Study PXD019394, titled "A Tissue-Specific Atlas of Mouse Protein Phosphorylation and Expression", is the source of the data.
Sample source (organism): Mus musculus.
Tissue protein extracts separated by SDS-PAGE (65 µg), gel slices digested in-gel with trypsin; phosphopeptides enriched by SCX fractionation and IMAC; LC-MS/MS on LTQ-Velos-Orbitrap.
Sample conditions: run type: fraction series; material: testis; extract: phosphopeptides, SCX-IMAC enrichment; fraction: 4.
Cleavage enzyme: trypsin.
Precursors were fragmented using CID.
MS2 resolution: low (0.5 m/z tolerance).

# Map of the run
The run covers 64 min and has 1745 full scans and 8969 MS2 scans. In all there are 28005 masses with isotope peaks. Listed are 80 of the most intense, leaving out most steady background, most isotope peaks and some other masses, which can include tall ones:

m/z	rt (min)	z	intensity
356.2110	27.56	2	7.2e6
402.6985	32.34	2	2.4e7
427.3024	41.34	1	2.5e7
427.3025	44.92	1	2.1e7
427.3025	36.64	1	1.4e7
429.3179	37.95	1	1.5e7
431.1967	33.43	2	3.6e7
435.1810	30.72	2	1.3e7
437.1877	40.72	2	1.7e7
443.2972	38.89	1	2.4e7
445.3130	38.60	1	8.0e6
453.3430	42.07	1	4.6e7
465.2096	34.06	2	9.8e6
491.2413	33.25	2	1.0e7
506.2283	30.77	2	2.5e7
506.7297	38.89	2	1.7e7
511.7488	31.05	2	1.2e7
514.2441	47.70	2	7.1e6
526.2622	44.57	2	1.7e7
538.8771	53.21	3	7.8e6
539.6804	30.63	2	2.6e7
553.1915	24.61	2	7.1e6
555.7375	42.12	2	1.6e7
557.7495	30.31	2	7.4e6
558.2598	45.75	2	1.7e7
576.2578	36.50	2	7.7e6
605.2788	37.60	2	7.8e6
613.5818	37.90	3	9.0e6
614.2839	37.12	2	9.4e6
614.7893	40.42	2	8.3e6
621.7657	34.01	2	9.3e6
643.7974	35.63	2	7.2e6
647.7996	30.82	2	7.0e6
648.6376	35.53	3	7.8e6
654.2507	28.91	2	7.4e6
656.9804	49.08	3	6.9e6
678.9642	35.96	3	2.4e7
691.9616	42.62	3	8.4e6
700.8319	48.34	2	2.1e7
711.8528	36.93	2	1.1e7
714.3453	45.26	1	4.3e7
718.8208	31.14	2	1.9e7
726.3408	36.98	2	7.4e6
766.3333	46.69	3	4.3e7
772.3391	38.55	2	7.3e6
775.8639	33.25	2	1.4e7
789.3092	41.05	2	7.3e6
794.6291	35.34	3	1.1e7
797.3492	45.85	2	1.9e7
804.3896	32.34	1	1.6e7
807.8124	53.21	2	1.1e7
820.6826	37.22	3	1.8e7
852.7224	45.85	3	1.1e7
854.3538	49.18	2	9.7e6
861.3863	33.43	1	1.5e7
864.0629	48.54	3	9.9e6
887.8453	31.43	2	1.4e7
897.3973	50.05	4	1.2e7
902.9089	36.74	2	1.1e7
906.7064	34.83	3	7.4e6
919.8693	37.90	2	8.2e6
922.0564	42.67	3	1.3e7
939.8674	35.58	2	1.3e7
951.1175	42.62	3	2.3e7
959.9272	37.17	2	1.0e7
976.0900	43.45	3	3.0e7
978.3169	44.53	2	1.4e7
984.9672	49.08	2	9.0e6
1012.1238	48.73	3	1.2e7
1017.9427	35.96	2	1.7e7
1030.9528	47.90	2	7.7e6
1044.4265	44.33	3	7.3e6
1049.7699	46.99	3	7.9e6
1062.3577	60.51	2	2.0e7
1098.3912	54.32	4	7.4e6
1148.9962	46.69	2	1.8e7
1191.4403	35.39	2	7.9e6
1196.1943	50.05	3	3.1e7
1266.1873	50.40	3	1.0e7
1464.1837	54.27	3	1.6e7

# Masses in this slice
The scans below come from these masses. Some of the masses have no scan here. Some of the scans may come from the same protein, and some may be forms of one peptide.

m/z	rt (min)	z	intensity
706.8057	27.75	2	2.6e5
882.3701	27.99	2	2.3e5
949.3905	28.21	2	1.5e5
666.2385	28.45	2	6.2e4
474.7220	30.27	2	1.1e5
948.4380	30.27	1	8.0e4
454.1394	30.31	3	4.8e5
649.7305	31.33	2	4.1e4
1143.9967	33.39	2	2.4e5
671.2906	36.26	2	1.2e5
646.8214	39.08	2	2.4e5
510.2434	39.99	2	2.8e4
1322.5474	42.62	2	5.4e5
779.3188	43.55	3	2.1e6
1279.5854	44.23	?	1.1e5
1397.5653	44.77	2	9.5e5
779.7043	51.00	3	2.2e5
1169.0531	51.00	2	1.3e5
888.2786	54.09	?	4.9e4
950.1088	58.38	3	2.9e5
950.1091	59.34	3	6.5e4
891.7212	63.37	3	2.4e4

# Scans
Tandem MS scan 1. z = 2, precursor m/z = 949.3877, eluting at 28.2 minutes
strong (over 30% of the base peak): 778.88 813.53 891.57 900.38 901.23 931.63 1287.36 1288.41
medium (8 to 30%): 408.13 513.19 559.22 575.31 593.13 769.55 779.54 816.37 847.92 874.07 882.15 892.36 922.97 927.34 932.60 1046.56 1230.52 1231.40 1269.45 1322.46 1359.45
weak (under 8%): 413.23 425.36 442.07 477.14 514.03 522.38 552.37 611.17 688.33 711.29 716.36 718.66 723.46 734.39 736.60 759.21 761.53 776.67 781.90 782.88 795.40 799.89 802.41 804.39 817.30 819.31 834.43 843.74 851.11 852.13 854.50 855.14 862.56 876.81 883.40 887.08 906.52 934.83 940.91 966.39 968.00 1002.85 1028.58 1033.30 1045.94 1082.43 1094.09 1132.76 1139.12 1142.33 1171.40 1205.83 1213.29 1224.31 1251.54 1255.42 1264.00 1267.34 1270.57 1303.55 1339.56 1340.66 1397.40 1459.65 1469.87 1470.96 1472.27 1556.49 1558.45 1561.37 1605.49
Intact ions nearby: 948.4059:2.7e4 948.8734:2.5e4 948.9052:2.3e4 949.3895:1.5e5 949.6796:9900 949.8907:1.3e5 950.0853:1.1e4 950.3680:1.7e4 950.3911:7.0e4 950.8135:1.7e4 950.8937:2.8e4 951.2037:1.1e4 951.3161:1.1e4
Matches:
* SSS[Phospho]PTAGPSTEGAEGPEEK (80%)
* S[Phospho]SSPTAGPSTEGAEGPEEK (15%)
The fragments leave the site open.
From: Lysine-specific demethylase 2B (Kdm2b, Q6P1G2)
Interpreted peaks for the leading candidate:
1287.36 y13
778.88 y16^2
813.53 y17-H3PO4^2
900.38 precursor-H3PO4^2
1288.41 y13 isotope
559.22 y5
513.19 b6-H3PO4
1230.52 y12
1322.46 b14-NH3
593.13 b6-H2O
1269.45 y13-H2O
816.37 y8
1046.56 y10
927.34 y9-H2O
1231.40 y12 isotope
611.17 b6
688.33 y6
817.30 y8 isotope
1459.65 y15
442.07 b5-H3PO4
1339.56 b14
514.03 b6-H3PO4 isotope
1082.43 b11

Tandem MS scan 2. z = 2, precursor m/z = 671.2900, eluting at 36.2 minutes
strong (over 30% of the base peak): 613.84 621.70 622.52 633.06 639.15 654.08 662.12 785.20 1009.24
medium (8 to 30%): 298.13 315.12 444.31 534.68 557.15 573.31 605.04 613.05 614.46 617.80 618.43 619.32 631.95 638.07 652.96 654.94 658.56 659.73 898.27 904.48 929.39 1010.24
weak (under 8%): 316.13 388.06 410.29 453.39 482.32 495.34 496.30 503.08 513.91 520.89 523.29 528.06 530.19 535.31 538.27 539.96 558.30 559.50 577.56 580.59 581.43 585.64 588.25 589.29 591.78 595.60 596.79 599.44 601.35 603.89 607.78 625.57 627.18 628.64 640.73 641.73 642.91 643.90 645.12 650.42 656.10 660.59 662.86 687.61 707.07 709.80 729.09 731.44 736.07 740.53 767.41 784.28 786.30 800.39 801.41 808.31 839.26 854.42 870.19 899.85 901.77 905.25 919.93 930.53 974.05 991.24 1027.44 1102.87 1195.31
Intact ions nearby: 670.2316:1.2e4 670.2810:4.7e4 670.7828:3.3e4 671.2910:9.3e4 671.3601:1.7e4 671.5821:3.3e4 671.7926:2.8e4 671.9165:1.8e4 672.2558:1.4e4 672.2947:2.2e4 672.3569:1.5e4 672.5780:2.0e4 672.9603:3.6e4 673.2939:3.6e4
Matches:
* WQELS[Phospho]PETSGK (90%)
From: E3 ubiquitin-protein ligase RNF216 (Rnf216, P58283)
Interpreted peaks:
622.52 precursor-H3PO4^2
662.12 precursor-H2O^2
785.20 y7
898.27 y8
315.12 b2
557.15 b4
298.13 b2-NH3
929.39 y9-H3PO4
786.30 y7 isotope
800.39 y8-H3PO4
1027.44 y9
801.41 y8-H3PO4 isotope
1195.31 b10
930.53 y9-H3PO4 isotope
558.30 b4 isotope

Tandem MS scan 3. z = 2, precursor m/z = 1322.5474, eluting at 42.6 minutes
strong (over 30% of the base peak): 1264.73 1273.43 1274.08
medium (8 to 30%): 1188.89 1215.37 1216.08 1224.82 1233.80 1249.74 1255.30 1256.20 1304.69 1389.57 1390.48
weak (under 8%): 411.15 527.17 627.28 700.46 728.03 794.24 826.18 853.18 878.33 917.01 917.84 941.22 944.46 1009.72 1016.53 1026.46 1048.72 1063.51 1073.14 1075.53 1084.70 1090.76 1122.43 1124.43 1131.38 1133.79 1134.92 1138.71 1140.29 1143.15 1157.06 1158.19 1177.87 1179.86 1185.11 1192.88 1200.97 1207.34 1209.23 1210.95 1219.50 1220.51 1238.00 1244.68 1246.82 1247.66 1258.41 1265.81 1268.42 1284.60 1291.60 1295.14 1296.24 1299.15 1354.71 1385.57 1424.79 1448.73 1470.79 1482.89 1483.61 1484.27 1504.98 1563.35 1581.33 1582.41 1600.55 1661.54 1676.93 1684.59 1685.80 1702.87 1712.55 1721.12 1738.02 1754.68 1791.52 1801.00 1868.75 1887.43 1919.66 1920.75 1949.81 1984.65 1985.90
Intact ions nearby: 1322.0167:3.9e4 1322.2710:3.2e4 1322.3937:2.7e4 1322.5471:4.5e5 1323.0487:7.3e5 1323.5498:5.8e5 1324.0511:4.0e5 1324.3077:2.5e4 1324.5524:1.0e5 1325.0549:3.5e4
Matches:
* SYQNS[Phospho]PS[Phospho]SEDGIRPLPEYSTEK (60%)
* SYQNS[Phospho]PSS[Phospho]EDGIRPLPEYSTEK (25%)
* S[Phospho]YQNSPS[Phospho]SEDGIRPLPEYSTEK (5%)
The fragments leave the site open.
From: Mediator of RNA polymerase II transcription subunit 1 (Med1, Q925J9)
Interpreted peaks for the leading candidate:
1273.43 precursor-H3PO4^2
1389.57 y12
1255.30 b10
1390.48 y12 isotope
1188.89 y20-H2O^2 or y20-NH3^2
1256.20 b10 isotope
1249.74 b21^2
1219.50 y10
1063.51 y9
1140.29 b9
1124.43 y19-H2O^2
1791.52 b15
826.18 b7-H3PO4
1220.51 y10 isotope
627.28 y5
1483.61 b13-H3PO4

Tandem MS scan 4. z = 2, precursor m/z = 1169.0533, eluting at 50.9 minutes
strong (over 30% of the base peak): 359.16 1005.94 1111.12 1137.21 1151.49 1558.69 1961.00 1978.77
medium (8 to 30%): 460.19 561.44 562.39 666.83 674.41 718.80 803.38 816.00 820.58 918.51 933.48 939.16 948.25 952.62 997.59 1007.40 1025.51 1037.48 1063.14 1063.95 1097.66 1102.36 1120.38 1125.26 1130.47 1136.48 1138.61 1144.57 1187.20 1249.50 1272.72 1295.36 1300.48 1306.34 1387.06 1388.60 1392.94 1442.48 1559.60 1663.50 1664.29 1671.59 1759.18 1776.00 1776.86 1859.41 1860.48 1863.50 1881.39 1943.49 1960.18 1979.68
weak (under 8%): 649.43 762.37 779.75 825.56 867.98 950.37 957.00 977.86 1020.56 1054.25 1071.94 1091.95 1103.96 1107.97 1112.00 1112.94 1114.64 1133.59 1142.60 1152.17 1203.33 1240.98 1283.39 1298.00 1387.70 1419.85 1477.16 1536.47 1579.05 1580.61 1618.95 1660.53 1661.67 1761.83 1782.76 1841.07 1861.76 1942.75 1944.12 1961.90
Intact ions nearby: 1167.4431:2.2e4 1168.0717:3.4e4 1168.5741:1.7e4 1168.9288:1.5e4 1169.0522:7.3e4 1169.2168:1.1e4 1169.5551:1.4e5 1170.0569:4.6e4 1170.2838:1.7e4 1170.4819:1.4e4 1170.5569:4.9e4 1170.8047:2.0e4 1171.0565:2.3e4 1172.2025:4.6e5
Matches:
* LVNPLELGNSS[Phospho]SQDEITTPSR (85%)
* LVNPLELGNSSS[Phospho]QDEITTPSR (15%)
The fragments leave the site open.
From: Synaptonemal complex protein 2 (Sycp2, Q9CUU3)
Interpreted peaks for the leading candidate:
1005.94 y18^2
1558.69 y14
1961.00 b18-H2O
1978.77 b18
359.16 y3
1120.38 precursor-H3PO4^2
561.44 y5
1671.59 y15
460.19 y4
1776.86 b16
1037.48 b10
1063.14 y19^2
933.48 b9-NH3
674.41 y6
1300.48 y11
1979.68 b18 isotope
1559.60 y14 isotope
918.51 y8
1663.50 b15
562.39 y5 isotope
803.38 y7
1387.70 y12
957.00 y18-H3PO4^2
1283.39 y11-NH3
762.37 b7-NH3
649.43 b6-NH3
950.37 b9
1133.59 y10
779.75 y14^2
1782.76 y16-H2O
1020.56 b10-NH3
1419.85 b13

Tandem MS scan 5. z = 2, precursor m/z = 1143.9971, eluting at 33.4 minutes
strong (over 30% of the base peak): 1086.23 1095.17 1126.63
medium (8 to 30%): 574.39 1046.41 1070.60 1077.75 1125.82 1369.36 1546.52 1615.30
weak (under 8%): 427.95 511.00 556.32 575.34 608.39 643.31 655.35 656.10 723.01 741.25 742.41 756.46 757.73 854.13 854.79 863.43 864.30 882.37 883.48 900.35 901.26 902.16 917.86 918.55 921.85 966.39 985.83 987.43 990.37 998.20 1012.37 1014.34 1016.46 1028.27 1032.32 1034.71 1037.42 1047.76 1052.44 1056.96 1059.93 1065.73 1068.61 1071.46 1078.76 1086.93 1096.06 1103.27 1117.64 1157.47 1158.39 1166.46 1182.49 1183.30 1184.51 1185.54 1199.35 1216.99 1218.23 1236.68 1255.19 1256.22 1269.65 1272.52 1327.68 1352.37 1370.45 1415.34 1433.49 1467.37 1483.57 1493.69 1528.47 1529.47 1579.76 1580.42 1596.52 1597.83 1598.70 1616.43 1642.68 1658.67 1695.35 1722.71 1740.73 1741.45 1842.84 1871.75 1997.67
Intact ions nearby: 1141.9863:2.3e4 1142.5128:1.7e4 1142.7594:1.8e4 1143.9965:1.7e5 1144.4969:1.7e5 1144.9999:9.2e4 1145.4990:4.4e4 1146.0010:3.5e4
Matches:
* SAGTETGSNINANSELS[Phospho]PSAGSR (80%)
* SAGTETGSNINANSELSPSAGS[Phospho]R (15%)
The fragments leave the site open.
From: Sister chromatid cohesion protein PDS5 homolog A (Pds5a, Q6A026)
Interpreted peaks for the leading candidate:
1095.17 precursor-H3PO4^2
1086.23 y11-H3PO4
574.39 y6
1369.36 y13
1546.52 b16
1070.60 y10
1014.34 b11-H2O
1184.51 y11
741.25 y7
756.46 y8-H3PO4
575.34 y6 isotope
900.35 b10-H2O
1596.52 y15
1529.47 b16-NH3
854.13 y8
966.39 y9-NH3
1370.45 y13 isotope
985.83 y19^2
1740.73 y17
1352.37 y13-NH3
1166.46 y11-H2O
1528.47 b16-H2O
1433.49 b15
1071.46 y10 isotope
1052.44 y10-H2O
1103.27 b12
1185.54 y11 isotope
1157.47 y12-H3PO4
643.31 y7-H3PO4
1722.71 y17-H2O
1642.68 y17-H3PO4
1158.39 y12-H3PO4 isotope
1032.32 b11
742.41 y7 isotope

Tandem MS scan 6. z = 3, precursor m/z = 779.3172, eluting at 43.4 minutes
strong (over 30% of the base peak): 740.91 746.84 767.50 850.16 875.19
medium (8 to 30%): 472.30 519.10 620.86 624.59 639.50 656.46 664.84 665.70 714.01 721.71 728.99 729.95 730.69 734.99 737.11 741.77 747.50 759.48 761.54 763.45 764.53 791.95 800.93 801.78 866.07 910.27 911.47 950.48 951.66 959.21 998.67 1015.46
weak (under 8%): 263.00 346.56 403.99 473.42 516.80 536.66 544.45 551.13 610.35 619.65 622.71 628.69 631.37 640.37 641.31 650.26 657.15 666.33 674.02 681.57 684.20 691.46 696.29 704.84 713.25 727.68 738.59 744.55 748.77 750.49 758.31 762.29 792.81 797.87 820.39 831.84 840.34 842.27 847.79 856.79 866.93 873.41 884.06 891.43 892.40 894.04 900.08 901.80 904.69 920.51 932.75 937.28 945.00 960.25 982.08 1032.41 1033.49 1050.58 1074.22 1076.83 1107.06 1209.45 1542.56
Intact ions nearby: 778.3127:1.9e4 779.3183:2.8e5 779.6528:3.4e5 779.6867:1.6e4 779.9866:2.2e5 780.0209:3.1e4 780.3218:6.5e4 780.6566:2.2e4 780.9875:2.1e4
Matches:
* [Acetyl]-MFDTTPHSGRSS[Phospho]PSSS[Phospho]PSLR (50%)
* [Acetyl]-MFDTTPHSGRS[Phospho]SPSSS[Phospho]PSLR (20%)
* [Acetyl]-MFDTTPHSGRSS[Phospho]PSS[Phospho]SPSLR (10%)
* [Acetyl]-MFDTTPHS[Phospho]GRSSPSSS[Phospho]PSLR (5%)
The fragments leave the site open.
From: Protein Aster-A (Gramd1a, Q8VEF1)
Interpreted peaks for the leading candidate:
746.84 precursor-H3PO4^3
850.16 y15^2
664.84 b12-H3PO4^2
472.30 y4
734.99 b6
714.01 b12^2
910.27 y8
519.10 b4-H2O
959.21 b8
901.80 y17-H3PO4^2
762.29 b13^2
473.42 y4 isotope
884.06 b16-H3PO4^2
960.25 b8 isotope
713.25 b13-H3PO4^2
1032.41 b19-H3PO4^2

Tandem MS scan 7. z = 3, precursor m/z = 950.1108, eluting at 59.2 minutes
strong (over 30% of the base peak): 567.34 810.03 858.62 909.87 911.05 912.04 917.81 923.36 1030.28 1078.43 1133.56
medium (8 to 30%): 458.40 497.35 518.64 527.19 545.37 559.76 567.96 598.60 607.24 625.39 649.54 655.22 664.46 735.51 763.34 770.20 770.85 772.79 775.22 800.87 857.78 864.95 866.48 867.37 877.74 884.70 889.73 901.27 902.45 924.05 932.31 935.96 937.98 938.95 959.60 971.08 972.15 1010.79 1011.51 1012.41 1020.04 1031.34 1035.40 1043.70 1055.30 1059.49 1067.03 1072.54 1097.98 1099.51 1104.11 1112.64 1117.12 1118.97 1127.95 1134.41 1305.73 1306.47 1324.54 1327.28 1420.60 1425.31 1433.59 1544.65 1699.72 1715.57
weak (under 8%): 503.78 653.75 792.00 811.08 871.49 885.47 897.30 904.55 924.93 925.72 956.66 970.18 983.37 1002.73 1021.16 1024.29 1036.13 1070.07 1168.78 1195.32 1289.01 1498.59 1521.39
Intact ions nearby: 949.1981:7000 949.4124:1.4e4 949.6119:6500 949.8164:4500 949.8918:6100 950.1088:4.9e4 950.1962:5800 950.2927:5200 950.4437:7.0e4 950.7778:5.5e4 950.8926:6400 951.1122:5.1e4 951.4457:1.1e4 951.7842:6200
Matches:
* LHYT[Phospho]PPLQSPITDGDPLLGQS[Phospho]PWR (80%)
* LHY[Phospho]TPPLQSPITDGDPLLGQS[Phospho]PWR (15%)
The fragments leave the site open.
From: Protein lin-9 homolog (Lin9, Q8C735)
Interpreted peaks for the leading candidate:
917.81 precursor-H3PO4^3
810.03 y6
858.62 b15^2
1133.56 y9
923.36 y7
909.87 y16^2
1030.28 b8 or y18^2
567.34 y9^2
1127.95 y20^2
1020.04 b18^2
1134.41 y9 isotope
866.48 y15^2
971.08 b18-H3PO4^2
800.87 b14^2
1112.64 b20^2
902.45 b7
772.79 b13^2
1035.40 y9-H3PO4
932.31 b8-H3PO4
527.19 y4-H3PO4
1715.57 b15
655.22 y5-H3PO4
1420.60 y12
664.46 b11^2
763.34 b13-H2O^2
1195.32 b22-H3PO4^2
811.08 y6 isotope
1289.01 b23-H3PO4^2
1070.07 y19-H2O^2
1521.39 y13

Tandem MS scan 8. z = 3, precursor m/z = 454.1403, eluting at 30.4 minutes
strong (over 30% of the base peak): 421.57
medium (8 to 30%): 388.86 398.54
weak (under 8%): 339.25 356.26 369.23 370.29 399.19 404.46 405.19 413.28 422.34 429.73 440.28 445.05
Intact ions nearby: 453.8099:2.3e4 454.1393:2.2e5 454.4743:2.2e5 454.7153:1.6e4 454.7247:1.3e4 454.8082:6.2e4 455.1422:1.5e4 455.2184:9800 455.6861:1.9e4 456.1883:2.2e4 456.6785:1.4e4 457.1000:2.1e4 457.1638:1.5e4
Matches: no confident match

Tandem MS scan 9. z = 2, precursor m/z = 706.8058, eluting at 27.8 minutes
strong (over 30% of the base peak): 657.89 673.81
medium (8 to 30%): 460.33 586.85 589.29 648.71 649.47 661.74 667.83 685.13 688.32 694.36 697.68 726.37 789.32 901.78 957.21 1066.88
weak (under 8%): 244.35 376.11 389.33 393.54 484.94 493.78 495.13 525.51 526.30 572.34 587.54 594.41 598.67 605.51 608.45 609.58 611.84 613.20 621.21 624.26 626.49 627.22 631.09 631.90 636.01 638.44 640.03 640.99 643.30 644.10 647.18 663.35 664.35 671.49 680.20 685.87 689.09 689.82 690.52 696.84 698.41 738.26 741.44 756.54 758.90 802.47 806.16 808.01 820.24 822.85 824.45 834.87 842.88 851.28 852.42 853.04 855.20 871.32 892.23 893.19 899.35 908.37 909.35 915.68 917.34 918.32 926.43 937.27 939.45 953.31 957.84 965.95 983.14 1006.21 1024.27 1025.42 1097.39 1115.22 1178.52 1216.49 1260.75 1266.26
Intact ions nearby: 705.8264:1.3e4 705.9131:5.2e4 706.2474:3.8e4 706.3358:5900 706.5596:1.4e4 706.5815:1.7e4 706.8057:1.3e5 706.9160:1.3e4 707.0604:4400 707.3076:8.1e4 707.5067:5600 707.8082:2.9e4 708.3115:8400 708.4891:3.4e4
Matches:
* AAGS[Phospho]QESLEAGNAK (99%)
From: Sister chromatid cohesion protein PDS5 homolog A (Pds5a, Q6A026)
Interpreted peaks:
657.89 precursor-H3PO4^2
694.36 b7-NH3
589.29 y6
586.85 y12-H3PO4^2
460.33 y5
697.68 precursor-H2O^2
726.37 b8-H3PO4
789.32 y8
918.32 y9
389.33 y4
953.31 b9
526.30 b6-H3PO4
926.43 b10-H3PO4
1024.27 b10
624.26 b6
613.20 b7-H3PO4
824.45 b8
1178.52 b12-NH3
1097.39 b12-H3PO4

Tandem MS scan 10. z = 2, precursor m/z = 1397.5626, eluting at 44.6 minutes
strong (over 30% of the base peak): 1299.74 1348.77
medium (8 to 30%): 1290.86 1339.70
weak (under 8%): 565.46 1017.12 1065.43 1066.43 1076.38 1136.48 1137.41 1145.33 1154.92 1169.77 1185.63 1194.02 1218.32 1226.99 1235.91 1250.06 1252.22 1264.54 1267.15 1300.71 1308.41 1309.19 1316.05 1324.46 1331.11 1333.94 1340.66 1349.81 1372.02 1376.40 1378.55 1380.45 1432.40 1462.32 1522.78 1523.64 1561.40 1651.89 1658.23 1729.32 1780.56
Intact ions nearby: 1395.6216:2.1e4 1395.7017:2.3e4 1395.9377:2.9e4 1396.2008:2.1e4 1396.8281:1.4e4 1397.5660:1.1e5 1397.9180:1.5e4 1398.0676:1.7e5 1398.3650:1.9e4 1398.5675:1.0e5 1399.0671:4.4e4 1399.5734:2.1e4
Matches:
* GAYC[Carbamidomethyl]DLS[Phospho]S[Phospho]EEEEKAGNESLGVVYK (65%)
* GAY[Phospho]C[Carbamidomethyl]DLS[Phospho]SEEEEKAGNESLGVVYK (10%)
* GAY[Phospho]C[Carbamidomethyl]DLSS[Phospho]EEEEKAGNESLGVVYK (10%)
The fragments leave the site open.
From: Ring finger protein 113A2 (Rnf113a2, Q14B01)
Interpreted peaks for the leading candidate:
1348.77 precursor-H3PO4^2
1065.43 y10
1194.02 b22-H3PO4^2
1333.94 y22^2
1658.23 b13
1136.48 y11
1780.56 y16
1432.40 b12-H3PO4
1137.41 y11 isotope

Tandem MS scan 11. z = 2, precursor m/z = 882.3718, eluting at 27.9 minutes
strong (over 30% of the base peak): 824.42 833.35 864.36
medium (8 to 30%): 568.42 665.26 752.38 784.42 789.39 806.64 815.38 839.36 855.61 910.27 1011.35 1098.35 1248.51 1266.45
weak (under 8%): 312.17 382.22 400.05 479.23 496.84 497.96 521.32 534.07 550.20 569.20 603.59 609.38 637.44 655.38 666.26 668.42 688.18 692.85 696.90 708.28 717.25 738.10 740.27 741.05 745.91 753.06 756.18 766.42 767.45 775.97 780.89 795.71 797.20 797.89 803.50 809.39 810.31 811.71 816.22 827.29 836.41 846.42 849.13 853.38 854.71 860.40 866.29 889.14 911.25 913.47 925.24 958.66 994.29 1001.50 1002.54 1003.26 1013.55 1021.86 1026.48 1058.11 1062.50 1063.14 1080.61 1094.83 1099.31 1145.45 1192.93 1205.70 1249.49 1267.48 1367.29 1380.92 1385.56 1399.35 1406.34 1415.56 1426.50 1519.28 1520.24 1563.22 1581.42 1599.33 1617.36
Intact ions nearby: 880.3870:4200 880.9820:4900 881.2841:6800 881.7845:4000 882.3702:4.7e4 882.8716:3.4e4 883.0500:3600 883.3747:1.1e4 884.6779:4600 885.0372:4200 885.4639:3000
Matches:
* DASGS[Phospho]PASTASSGSSSSLK (99%)
From: Transducin-like enhancer protein 1 (Tle1, Q62440)
Interpreted peaks:
833.35 precursor-H3PO4^2
824.42 y18^2
1266.45 y14
839.36 y9
789.39 y17^2
1011.35 y11
910.27 y10
1098.35 y12
752.38 y8
665.26 y7
1248.51 y14-H2O
696.90 y16-H3PO4^2
827.29 b10-H3PO4
521.32 y5
655.38 b8-H3PO4
1617.36 b18
745.91 y16^2
740.27 y17-H3PO4^2
1267.48 y14 isotope
925.24 b10
756.18 b9-H3PO4
497.96 b5
1415.56 y15-H2O
400.05 b5-H3PO4
717.25 y15^2
1399.35 b16-H2O
1145.45 b14-H3PO4
666.26 y7 isotope
1406.34 b17-H3PO4
911.25 y10 isotope

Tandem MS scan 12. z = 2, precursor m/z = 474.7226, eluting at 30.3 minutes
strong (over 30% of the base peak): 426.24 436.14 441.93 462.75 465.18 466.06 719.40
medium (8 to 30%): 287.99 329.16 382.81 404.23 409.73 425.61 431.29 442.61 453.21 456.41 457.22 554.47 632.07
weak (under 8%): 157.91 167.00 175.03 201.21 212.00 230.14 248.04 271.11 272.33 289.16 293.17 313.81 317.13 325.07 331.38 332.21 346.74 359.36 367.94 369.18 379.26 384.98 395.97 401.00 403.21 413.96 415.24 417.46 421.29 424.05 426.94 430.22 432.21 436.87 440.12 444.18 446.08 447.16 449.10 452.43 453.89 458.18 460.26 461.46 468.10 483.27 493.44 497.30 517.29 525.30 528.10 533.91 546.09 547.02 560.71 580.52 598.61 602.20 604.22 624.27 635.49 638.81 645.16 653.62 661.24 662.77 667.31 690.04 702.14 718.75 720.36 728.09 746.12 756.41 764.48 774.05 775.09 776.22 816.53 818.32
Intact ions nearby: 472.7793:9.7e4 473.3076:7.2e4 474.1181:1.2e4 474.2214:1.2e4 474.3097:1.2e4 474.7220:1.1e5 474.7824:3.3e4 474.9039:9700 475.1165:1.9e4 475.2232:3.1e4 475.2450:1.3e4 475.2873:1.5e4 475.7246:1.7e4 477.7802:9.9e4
Matches:
* [Carbamyl]-SVSDNDIR (85%)
From: Transitional endoplasmic reticulum ATPase (Vcp, Q01853)
Interpreted peaks:
466.06 precursor-H2O^2
719.40 y6
409.73 y7^2
632.07 y5
287.99 y2
546.09 b5
403.21 y3
661.24 b6
175.03 y1
212.00 b2-H2O
818.32 y7
720.36 y6 isotope
547.02 b5 isotope
528.10 b5-H2O
271.11 y2-NH3

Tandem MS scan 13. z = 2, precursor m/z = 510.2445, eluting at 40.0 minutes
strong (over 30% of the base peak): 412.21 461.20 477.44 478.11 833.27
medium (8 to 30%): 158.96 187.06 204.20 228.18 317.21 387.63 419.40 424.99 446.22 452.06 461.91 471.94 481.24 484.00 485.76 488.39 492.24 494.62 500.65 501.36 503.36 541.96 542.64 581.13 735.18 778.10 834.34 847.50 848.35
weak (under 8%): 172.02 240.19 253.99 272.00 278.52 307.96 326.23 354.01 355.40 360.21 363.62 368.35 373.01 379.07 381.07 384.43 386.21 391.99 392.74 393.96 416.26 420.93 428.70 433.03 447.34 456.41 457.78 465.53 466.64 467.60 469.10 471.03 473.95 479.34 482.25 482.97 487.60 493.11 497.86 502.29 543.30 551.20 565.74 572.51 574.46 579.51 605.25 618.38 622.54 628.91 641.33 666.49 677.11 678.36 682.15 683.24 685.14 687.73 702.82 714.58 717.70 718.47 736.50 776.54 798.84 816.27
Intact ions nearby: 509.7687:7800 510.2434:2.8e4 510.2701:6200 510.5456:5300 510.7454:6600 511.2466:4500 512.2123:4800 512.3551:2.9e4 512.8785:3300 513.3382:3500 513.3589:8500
Matches:
* SVS[Phospho]YSVLGK (90%)
From: BTB/POZ domain-containing protein KCTD19 (Kctd19, Q562E2)
Interpreted peaks:
833.27 y7
461.20 precursor-H3PO4^2
158.96 a2
834.34 y7 isotope
503.36 y5
419.40 b4-H3PO4
204.20 y2
501.36 precursor-H2O^2
187.06 b2
317.21 y3
718.47 b7-H3PO4
354.01 b3
666.49 y6
416.26 y4
605.25 b6-H3PO4
326.23 a3

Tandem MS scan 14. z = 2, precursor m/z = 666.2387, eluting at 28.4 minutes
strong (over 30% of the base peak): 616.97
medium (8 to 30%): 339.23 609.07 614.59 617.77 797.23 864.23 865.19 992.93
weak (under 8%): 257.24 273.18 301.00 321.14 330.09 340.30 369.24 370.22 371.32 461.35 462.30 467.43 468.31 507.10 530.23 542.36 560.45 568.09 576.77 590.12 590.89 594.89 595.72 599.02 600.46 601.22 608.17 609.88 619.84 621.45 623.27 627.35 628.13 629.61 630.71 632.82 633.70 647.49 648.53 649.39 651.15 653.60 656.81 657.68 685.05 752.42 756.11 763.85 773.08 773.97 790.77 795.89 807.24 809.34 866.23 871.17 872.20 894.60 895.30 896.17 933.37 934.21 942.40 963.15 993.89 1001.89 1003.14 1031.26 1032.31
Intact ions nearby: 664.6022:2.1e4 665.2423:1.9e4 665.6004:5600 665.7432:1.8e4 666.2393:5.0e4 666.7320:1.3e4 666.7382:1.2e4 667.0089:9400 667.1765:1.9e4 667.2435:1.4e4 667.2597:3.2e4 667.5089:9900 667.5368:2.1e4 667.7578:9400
Matches:
* NWS[Phospho]GC[Carbamidomethyl]GEGEQK (99%)
From: Telomerase-binding protein EST1A (Smg6, P61406)
Interpreted peaks:
616.97 precursor-H3PO4^2
609.07 y10^2
864.23 y8
1031.26 y9
461.35 y4
933.37 y9-H3PO4
273.18 a2
301.00 b2
462.30 y4 isotope
1032.31 y9 isotope
934.21 y9-H3PO4 isotope

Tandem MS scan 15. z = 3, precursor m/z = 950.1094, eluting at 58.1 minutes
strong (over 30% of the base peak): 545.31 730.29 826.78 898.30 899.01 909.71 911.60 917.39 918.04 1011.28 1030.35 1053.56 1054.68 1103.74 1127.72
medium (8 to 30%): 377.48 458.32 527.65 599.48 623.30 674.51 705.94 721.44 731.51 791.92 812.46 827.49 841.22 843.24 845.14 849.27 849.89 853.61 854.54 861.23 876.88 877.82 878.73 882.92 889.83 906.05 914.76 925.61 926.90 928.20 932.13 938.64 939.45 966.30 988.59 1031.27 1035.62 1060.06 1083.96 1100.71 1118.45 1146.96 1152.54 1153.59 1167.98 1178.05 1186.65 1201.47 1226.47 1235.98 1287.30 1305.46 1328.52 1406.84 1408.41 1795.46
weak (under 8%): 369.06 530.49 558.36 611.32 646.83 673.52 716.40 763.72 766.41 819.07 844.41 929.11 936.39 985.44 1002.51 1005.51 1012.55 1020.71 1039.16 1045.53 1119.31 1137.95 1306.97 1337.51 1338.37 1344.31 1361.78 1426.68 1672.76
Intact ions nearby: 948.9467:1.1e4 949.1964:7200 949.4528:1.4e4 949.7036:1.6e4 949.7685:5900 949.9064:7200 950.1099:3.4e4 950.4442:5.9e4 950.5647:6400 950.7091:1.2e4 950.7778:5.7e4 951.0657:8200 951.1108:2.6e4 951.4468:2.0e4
Matches:
* LHYT[Phospho]PPLQS[Phospho]PITDGDPLLGQSPWR (70%)
* LHY[Phospho]TPPLQS[Phospho]PITDGDPLLGQSPWR (25%)
The fragments leave the site open.
From: Protein lin-9 homolog (Lin9, Q8C735)
Interpreted peaks for the leading candidate:
1011.28 b18-H3PO4^2
1127.72 y20^2
1053.56 y9
898.30 b15^2
917.39 precursor-H3PO4^3
730.29 y6
1103.74 b20-H3PO4^2
826.78 y15^2
909.71 y16^2
1030.35 b8 or y18^2
1054.68 y9 isotope
545.31 y4
849.27 b15-H3PO4^2
812.46 b13^2
1060.06 b18^2
939.45 y8-NH3
841.22 b14^2
843.24 y7
458.32 y3
705.94 b12-H3PO4^2
1152.54 b20^2
1146.96 b21-H3PO4^2
1328.52 b23-H2O^2
791.92 b14-H3PO4^2
721.44 y13^2
844.41 y7 isotope
1002.51 a8
1337.51 b23^2
673.52 y5
1012.55 b8-H2O
763.72 b13-H3PO4^2

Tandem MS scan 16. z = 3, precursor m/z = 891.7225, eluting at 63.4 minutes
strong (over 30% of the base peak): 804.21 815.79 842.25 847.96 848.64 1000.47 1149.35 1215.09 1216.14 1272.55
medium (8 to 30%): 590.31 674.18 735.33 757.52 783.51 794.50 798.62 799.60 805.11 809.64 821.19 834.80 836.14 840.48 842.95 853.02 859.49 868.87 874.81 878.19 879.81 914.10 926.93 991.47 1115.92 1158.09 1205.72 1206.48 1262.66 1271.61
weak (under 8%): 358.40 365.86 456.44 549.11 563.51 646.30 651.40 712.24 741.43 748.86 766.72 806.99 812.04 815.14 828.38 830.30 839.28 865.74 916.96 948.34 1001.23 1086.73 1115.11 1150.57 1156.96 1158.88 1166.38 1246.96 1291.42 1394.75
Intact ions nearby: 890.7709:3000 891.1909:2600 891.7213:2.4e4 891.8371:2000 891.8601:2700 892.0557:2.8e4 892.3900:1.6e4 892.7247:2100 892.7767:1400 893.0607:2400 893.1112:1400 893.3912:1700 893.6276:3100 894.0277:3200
Matches: no peptide assigned

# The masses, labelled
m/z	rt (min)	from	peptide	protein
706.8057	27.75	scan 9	AAGS[Phospho]QESLEAGNAK	Pds5a
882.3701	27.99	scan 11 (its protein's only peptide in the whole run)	DASGS[Phospho]PASTASSGSSSSLK	Tle1 (rests on one peptide)
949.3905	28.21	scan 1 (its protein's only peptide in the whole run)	SSS[Phospho]PTAGPSTEGAEGPEEK (site uncertain)	Kdm2b (rests on one peptide)
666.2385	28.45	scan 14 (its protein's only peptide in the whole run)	NWS[Phospho]GC[Carbamidomethyl]GEGEQK	Smg6 (rests on one peptide)
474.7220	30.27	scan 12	[Carbamyl]-SVSDNDIR	Vcp
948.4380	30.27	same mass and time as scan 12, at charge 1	[Carbamyl]-SVSDNDIR	Vcp
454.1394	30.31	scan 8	no label	-
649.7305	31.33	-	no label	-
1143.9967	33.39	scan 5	SAGTETGSNINANSELS[Phospho]PSAGSR (site uncertain)	Pds5a
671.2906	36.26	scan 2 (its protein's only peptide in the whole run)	WQELS[Phospho]PETSGK	Rnf216 (rests on one peptide)
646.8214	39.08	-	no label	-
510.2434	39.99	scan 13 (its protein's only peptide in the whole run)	SVS[Phospho]YSVLGK	Kctd19 (rests on one peptide)
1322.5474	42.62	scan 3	SYQNS[Phospho]PS[Phospho]SEDGIRPLPEYSTEK (site uncertain)	Med1
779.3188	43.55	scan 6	[Acetyl]-MFDTTPHSGRSS[Phospho]PSSS[Phospho]PSLR (site uncertain)	Gramd1a
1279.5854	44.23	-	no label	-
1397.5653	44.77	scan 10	GAYC[Carbamidomethyl]DLS[Phospho]S[Phospho]EEEEKAGNESLGVVYK (site uncertain)	Rnf113a2
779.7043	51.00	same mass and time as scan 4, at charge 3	LVNPLELGNSS[Phospho]SQDEITTPSR (site uncertain)	Sycp2
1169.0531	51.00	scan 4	LVNPLELGNSS[Phospho]SQDEITTPSR (site uncertain)	Sycp2
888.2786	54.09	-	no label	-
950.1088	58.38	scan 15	LHYT[Phospho]PPLQS[Phospho]PITDGDPLLGQSPWR (site uncertain)	Lin9
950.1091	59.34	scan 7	LHYT[Phospho]PPLQSPITDGDPLLGQS[Phospho]PWR (site uncertain)	Lin9
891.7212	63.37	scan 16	no label	-

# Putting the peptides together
- Scans 5 and 9: 2 peptides of Sister chromatid cohesion protein PDS5 homolog A (Pds5a, Q6A026). These scans cover residues 1158-1180 and 1297-1310 of its 1332 residues.